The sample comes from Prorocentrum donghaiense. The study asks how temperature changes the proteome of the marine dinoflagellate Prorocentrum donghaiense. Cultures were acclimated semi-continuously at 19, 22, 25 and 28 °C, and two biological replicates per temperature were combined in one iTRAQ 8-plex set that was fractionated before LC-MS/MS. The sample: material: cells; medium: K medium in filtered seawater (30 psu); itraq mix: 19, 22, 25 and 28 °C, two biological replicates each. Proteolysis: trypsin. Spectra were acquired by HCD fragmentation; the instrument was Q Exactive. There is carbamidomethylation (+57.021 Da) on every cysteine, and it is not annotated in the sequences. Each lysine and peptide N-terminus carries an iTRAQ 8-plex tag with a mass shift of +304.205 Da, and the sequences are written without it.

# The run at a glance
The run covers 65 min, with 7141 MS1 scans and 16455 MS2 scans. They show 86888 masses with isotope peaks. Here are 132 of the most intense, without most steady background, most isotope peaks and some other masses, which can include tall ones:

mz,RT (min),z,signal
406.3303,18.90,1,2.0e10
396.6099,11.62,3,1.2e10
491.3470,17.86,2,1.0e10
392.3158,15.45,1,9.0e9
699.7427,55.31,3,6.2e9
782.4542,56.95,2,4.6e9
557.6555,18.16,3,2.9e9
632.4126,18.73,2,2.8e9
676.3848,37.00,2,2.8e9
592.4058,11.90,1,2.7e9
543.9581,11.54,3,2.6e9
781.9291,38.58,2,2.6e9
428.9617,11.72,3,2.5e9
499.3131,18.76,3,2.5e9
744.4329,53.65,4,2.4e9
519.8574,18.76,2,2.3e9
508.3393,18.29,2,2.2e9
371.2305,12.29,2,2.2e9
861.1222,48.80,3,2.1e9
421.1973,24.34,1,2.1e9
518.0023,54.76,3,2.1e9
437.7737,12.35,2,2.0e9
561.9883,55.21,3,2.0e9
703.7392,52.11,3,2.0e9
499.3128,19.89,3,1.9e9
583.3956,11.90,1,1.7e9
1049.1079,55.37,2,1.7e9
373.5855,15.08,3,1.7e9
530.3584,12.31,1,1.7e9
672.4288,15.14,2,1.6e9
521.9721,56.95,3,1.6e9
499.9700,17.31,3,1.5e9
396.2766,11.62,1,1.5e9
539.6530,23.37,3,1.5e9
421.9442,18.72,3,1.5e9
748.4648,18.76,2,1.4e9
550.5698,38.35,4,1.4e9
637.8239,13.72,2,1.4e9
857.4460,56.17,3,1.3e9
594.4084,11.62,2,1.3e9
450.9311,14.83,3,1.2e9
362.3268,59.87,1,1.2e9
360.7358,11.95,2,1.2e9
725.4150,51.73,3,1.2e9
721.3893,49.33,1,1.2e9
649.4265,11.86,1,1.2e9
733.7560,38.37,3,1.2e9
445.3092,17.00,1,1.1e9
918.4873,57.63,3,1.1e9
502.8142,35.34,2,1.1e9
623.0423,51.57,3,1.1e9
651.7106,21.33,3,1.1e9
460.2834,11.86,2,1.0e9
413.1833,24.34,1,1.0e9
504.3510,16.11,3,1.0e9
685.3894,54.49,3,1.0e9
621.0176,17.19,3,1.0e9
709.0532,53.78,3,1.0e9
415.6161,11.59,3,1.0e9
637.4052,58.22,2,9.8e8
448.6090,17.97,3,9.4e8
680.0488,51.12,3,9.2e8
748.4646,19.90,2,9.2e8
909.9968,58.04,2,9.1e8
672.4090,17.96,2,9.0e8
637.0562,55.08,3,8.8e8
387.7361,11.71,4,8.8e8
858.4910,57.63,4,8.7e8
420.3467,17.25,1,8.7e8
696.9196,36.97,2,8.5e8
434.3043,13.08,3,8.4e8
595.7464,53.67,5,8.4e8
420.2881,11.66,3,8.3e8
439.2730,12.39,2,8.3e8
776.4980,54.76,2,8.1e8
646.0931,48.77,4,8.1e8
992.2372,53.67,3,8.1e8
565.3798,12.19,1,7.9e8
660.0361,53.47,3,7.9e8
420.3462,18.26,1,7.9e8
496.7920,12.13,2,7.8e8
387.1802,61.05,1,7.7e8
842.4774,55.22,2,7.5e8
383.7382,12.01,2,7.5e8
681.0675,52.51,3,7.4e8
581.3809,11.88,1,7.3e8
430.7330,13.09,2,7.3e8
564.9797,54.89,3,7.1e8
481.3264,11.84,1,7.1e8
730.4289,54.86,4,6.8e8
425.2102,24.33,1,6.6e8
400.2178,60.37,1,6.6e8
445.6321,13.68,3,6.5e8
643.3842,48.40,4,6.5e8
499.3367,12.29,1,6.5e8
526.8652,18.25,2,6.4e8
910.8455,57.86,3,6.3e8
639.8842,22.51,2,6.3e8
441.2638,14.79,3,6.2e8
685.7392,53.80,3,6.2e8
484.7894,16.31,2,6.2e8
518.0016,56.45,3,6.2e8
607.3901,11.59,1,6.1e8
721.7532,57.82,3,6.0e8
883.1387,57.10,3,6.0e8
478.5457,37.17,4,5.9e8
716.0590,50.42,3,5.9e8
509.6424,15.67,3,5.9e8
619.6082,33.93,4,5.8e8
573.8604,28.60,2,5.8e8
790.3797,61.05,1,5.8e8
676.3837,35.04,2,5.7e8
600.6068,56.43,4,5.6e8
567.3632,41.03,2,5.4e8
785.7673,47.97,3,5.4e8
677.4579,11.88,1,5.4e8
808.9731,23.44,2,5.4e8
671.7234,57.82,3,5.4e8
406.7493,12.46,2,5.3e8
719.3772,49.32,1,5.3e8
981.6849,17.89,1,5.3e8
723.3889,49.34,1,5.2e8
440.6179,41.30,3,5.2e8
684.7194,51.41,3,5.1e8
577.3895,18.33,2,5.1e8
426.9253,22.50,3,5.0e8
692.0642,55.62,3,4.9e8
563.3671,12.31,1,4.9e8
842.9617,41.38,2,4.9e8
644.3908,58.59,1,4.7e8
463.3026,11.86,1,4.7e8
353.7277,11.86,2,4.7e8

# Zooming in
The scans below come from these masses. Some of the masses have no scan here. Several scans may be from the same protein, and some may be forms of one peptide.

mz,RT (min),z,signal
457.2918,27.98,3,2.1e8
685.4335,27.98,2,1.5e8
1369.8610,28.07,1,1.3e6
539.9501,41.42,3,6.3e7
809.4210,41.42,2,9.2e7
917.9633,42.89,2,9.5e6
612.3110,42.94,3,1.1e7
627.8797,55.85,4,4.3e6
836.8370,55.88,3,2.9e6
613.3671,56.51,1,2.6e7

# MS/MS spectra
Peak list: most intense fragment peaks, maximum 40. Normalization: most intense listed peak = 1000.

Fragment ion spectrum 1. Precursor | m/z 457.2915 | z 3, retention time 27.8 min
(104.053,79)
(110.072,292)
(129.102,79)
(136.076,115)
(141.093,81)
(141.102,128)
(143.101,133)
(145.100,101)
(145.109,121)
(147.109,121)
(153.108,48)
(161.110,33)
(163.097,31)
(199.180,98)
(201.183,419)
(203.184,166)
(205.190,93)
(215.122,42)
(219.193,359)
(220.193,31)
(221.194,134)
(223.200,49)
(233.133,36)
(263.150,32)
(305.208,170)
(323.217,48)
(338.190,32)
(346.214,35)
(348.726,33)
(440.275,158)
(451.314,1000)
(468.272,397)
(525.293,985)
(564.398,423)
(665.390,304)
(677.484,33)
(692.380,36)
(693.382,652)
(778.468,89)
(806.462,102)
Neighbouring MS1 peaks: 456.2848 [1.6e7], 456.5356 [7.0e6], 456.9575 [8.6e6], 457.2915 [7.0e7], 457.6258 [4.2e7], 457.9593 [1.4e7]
Candidates, best first:
1. YGPAIIK	98%
Fragment annotation: 136.076 [Imm-Y]; 305.208 [intact tag]; 440.275 [a1]; 451.314 [y1]; 468.272 [b1]; 525.293 [b2]; 564.398 [y2]; 665.390 [a4]; 677.484 [y3]; 693.382 [b4]; 778.468 [a5]; 806.462 [b5]

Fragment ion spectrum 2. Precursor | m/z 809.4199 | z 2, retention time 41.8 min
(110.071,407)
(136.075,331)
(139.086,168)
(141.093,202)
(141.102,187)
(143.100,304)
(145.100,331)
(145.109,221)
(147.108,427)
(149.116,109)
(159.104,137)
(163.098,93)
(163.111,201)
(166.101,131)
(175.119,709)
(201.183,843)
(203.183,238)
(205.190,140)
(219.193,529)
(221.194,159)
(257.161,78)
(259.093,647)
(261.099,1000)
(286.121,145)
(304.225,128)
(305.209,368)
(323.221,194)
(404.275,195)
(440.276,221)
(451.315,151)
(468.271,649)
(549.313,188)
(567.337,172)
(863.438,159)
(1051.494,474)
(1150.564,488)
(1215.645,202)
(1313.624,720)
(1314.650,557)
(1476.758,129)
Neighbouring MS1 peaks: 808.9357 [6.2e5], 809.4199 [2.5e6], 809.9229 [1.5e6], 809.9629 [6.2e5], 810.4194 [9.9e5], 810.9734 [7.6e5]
Candidates, best first:
1. YVGMGAGEFGAVR	90%
Fragment annotation: 136.075 [Imm-Y]; 175.119 [y1]; 257.161 [y2-NH3]; 305.209 [intact tag]; 440.276 [a1]; 468.271 [b1]; 549.313 [y5]; 567.337 [b2]; 863.438 [y9]; 1051.494 [y11]; 1150.564 [y12]

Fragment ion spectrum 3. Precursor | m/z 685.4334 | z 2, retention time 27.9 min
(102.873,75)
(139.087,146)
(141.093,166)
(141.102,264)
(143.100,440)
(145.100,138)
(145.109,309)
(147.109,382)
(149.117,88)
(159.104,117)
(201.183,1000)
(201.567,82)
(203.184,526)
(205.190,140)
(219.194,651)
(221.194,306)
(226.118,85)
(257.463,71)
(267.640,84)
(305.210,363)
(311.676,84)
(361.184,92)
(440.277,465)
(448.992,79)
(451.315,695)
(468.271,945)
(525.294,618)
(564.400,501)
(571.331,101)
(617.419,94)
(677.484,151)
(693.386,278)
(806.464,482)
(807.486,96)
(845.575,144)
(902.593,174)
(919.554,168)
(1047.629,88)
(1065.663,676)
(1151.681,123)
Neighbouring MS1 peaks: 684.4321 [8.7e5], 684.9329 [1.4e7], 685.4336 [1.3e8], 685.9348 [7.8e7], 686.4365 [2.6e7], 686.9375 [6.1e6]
Same neutral mass as scan 1, in a different charge state and at about the same time. Recurring here: scan 1's b1, b2, b4, b5, y1, y2 and y3.
Candidates, best first:
1. YGPAIIK	98%
Fragment annotation: 226.118 [internal GPA]; 305.210 [intact tag]; 440.277 [a1]; 451.315 [y1]; 468.271 [b1]; 525.294 [b2]; 564.400 [y2]; 677.484 [y3]; 693.386 [b4]; 806.464 [b5]; 845.575 [y5]; 902.593 [y6]; 919.554 [b6]

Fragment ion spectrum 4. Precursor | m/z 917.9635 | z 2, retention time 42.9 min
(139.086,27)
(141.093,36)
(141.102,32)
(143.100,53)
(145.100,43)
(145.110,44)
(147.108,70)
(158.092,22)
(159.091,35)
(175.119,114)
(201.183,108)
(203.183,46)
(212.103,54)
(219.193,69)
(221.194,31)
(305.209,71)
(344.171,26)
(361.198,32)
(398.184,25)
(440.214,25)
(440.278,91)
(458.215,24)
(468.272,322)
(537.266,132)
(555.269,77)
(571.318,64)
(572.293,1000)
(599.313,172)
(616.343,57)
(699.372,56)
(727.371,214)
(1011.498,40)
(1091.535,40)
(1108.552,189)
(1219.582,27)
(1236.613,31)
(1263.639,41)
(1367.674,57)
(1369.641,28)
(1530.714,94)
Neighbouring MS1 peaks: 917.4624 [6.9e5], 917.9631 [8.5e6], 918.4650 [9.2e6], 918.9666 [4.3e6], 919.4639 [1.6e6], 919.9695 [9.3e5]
Candidates, best first:
1. YMQPPLNDPNWR	99%
Fragment annotation: 158.092 [y1-NH3]; 159.091 [Imm-W]; 175.119 [y1]; 212.103 [internal PN]; 305.209 [intact tag]; 344.171 [y2-NH3]; 361.198 [y2]; 398.184 [internal PNW]; 440.214 [internal PLND]; 440.278 [a1]; 458.215 [y3-NH3]; 468.272 [b1]; 537.266 [internal PPLND]; 555.269 [y4-NH3]; 571.318 [a2]; 572.293 [y4]; 599.313 [b2]; 699.372 [a3]; 727.371 [b3]; 1011.498 [y8]; 1091.535 [y9-NH3]; 1108.552 [y9]; 1219.582 [y10-NH3]; 1236.613 [y10]; 1263.639 [b8]

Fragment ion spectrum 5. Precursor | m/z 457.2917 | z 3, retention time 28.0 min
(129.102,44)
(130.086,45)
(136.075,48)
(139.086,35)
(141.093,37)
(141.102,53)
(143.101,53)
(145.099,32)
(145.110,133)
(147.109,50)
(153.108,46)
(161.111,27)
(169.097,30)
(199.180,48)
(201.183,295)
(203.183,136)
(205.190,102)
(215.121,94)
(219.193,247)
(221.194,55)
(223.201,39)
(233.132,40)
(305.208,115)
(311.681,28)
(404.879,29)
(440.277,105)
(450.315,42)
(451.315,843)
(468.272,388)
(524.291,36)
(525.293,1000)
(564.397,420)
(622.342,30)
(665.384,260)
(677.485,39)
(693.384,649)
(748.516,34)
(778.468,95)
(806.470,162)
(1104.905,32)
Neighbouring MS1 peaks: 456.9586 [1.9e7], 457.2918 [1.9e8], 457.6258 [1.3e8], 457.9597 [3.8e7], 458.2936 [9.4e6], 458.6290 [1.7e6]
Same precursor as scan 1 and at about the same time. The peaks in common include scan 1's b1, b2, b4, b5, y1, y2 and y3.
Candidates, best first:
1. YGPAIIK	99%
Fragment annotation: 136.075 [Imm-Y]; 141.102 [internal PA-CO]; 169.097 [internal PA]; 305.208 [intact tag]; 440.277 [a1]; 451.315 [y1]; 468.272 [b1]; 525.293 [b2]; 564.397 [y2]; 622.342 [b3]; 665.384 [a4]; 677.485 [y3]; 693.384 [b4]; 748.516 [y4]; 778.468 [a5]; 806.470 [b5]

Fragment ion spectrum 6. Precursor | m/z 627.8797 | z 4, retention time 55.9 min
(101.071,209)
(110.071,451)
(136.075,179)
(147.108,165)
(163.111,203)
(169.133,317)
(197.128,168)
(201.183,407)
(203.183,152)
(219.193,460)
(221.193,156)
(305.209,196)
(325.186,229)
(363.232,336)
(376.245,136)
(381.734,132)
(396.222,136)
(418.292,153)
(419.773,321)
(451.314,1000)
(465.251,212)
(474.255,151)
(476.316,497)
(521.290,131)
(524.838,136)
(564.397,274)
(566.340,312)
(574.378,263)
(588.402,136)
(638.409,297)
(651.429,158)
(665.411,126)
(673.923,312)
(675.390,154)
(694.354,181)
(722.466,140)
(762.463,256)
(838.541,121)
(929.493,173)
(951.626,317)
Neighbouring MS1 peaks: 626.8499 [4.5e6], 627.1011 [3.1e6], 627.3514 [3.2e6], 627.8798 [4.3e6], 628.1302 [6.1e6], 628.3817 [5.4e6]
Candidates, best first:
1. LGIHLLPVQALEASPVDK	99%
Fragment annotation: 101.071 [Imm-Q]; 110.071 [Imm-H]; 169.133 [internal PV-CO]; 197.128 [internal PV]; 305.209 [intact tag]; 325.186 [internal PVQ]; 363.232 [b4++]; 381.734 [y4++]; 396.222 [internal PVQA]; 418.292 [b1]; 419.773 [b5++]; 451.314 [y1]; 476.316 [b6++]; 524.838 [b7++]; 566.340 [y2]; 574.378 [b8++]; 588.402 [b3]; 638.409 [b9++]; 665.411 [y3]; 673.923 [b10++]; 762.463 [y4]; 838.541 [b5]; 951.626 [b6]

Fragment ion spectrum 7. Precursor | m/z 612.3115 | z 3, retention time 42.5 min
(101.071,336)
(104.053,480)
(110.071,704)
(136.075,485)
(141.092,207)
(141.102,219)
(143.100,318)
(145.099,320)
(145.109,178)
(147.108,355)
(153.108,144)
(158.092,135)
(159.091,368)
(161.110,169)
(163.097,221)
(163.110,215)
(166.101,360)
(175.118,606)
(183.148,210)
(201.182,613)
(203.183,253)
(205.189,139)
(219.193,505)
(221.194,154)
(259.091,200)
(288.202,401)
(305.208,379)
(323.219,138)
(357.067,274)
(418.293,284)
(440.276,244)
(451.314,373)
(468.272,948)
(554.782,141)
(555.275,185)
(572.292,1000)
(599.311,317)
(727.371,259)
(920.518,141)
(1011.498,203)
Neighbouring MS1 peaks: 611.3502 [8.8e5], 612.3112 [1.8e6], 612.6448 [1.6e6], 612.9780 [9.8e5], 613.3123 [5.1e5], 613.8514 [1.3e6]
The same neutral mass as scan 4, at another charge and at about the same time. The peaks in common include that scan's b1, b2, b3, y1, y4 and y8.
Candidates, best first:
1. YMQPPLNDPNWR	99%
Fragment annotation: 101.071 [Imm-Q]; 104.053 [Imm-M]; 136.075 [Imm-Y]; 158.092 [y1-NH3]; 159.091 [Imm-W]; 175.118 [y1]; 440.276 [a1]; 468.272 [b1]; 554.782 [y9++]; 555.275 [y4-NH3]; 572.292 [y4]; 599.311 [b2]; 727.371 [b3]; 1011.498 [y8]

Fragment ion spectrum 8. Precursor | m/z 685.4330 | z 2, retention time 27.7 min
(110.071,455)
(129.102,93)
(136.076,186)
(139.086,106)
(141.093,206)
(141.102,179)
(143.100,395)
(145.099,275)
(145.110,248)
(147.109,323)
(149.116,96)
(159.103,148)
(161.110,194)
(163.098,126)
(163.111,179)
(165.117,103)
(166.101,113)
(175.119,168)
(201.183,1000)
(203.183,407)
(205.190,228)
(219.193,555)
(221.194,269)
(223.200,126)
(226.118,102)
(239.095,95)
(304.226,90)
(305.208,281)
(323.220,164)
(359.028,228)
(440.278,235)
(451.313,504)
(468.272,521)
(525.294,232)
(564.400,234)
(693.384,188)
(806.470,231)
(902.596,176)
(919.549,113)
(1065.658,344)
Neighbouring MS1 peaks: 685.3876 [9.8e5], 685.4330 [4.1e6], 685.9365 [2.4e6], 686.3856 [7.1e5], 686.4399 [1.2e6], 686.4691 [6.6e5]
The same precursor as scan 3 and at about the same time. Recurring here: that scan's b1, b2, b4, b5, b6, y1, y2 and y6.
Candidates, best first:
1. YGPAIIK	98%
Fragment annotation: 136.076 [Imm-Y]; 226.118 [internal GPA]; 305.208 [intact tag]; 440.278 [a1]; 451.313 [y1]; 468.272 [b1]; 525.294 [b2]; 564.400 [y2]; 693.384 [b4]; 806.470 [b5]; 902.596 [y6]; 919.549 [b6]

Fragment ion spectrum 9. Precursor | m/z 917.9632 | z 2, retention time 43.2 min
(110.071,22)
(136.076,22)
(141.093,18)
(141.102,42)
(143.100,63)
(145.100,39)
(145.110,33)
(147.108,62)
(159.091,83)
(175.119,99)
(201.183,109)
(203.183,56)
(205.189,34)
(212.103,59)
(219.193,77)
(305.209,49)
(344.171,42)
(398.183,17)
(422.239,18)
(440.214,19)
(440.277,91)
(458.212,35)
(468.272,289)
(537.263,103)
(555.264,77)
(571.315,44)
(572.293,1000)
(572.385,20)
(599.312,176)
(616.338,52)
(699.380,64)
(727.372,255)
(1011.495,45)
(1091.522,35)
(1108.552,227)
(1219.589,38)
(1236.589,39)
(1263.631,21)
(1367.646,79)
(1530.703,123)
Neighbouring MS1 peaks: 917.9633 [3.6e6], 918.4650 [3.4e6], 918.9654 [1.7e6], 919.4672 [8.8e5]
Same precursor as scan 4 and at about the same time. Shared peaks include scan 4's b2, b3, b8, y1, y4, y8, y9 and y10.
Candidates, best first:
1. YMQPPLNDPNWR	99%
Fragment annotation: 136.076 [Imm-Y]; 159.091 [Imm-W]; 175.119 [y1]; 212.103 [internal PN]; 305.209 [intact tag]; 344.171 [y2-NH3]; 398.183 [internal PNW]; 422.239 [internal PPLN]; 440.214 [internal PLND]; 440.277 [a1]; 458.212 [y3-NH3]; 468.272 [b1]; 537.263 [internal PPLND]; 555.264 [y4-NH3]; 571.315 [a2]; 572.293 [y4]; 599.312 [b2]; 699.380 [a3]; 727.372 [b3]; 1011.495 [y8]; 1091.522 [y9-NH3]; 1108.552 [y9]; 1219.589 [y10-NH3]; 1236.589 [y10]; 1263.631 [b8]; 1367.646 [y11]

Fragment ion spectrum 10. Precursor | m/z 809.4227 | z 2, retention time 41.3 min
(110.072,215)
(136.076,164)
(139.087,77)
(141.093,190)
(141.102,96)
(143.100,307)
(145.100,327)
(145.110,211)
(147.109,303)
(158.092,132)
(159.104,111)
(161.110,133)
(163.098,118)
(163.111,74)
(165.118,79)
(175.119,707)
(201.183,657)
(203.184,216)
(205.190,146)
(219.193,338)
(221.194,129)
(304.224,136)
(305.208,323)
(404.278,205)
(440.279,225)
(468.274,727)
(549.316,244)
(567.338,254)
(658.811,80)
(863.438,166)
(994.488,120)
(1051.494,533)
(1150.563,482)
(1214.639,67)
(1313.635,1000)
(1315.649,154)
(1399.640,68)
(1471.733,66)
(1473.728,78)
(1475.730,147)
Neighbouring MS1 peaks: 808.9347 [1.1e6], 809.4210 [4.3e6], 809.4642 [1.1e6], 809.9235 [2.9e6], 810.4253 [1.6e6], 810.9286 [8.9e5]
Same precursor as scan 2. Recurring here: that scan's b1, b2, y1, y5, y9, y11 and y12.
Candidates, best first:
1. YVGMGAGEFGAVR	99%
Fragment annotation: 136.076 [Imm-Y]; 158.092 [y1-NH3]; 175.119 [y1]; 440.279 [a1]; 468.274 [b1]; 549.316 [y5]; 567.338 [b2]; 863.438 [y9]; 994.488 [y10]; 1051.494 [y11]; 1150.563 [y12]

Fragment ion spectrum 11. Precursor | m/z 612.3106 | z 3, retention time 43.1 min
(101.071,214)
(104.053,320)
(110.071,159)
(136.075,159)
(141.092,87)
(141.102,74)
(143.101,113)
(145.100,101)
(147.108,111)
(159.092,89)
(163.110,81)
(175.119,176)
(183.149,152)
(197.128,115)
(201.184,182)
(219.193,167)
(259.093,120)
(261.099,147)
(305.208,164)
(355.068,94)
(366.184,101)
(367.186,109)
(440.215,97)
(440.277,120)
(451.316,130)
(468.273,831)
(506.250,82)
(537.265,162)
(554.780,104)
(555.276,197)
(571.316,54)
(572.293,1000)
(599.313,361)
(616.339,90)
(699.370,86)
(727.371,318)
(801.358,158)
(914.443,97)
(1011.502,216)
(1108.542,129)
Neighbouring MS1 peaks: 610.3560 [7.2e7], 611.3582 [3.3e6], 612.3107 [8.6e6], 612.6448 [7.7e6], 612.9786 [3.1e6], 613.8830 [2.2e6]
Same neutral mass as scan 9, in a different charge state and at about the same time. Recurring here: that scan's b1, b2, b3, y1, y4, y8 and y9.
Candidates, best first:
1. YMQPPLNDPNWR	99%
Fragment annotation: 101.071 [Imm-Q]; 104.053 [Imm-M]; 136.075 [Imm-Y]; 159.092 [Imm-W]; 175.119 [y1]; 305.208 [intact tag]; 440.215 [internal PLND]; 440.277 [a1]; 468.273 [b1]; 506.250 [y8++]; 537.265 [internal PPLND]; 554.780 [y9++]; 571.316 [a2]; 572.293 [y4]; 599.313 [b2]; 699.370 [a3]; 727.371 [b3]; 801.358 [y6]; 914.443 [y7]; 1011.502 [y8]; 1108.542 [y9]

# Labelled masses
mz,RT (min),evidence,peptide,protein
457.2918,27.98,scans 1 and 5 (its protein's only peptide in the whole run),YGPAIIK,Photosystem II Psb31 protein domain-containing protein (A0ABN9UXF4) (rests on one peptide)
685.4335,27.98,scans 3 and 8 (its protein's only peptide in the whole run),YGPAIIK,Photosystem II Psb31 protein domain-containing protein (A0ABN9UXF4) (rests on one peptide)
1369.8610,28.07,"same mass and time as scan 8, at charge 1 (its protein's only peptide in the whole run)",YGPAIIK,Photosystem II Psb31 protein domain-containing protein (A0ABN9UXF4) (rests on one peptide)
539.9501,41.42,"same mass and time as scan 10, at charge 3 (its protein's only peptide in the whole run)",YVGMGAGEFGAVR,PH domain-containing protein (A0ABN9W2W7) (rests on one peptide)
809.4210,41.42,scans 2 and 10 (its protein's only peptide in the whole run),YVGMGAGEFGAVR,PH domain-containing protein (A0ABN9W2W7) (rests on one peptide)
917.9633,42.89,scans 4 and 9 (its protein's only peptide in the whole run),YMQPPLNDPNWR,S1 motif domain-containing protein (A0ABN9RL47) (rests on one peptide)
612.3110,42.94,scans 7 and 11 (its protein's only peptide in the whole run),YMQPPLNDPNWR,S1 motif domain-containing protein (A0ABN9RL47) (rests on one peptide)
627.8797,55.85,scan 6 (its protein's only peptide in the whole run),LGIHLLPVQALEASPVDK,Cleavage stimulation factor 50 kDa subunit (A0ABN9SGN2) (rests on one peptide)
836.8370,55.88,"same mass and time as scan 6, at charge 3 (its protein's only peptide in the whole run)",LGIHLLPVQALEASPVDK,Cleavage stimulation factor 50 kDa subunit (A0ABN9SGN2) (rests on one peptide)
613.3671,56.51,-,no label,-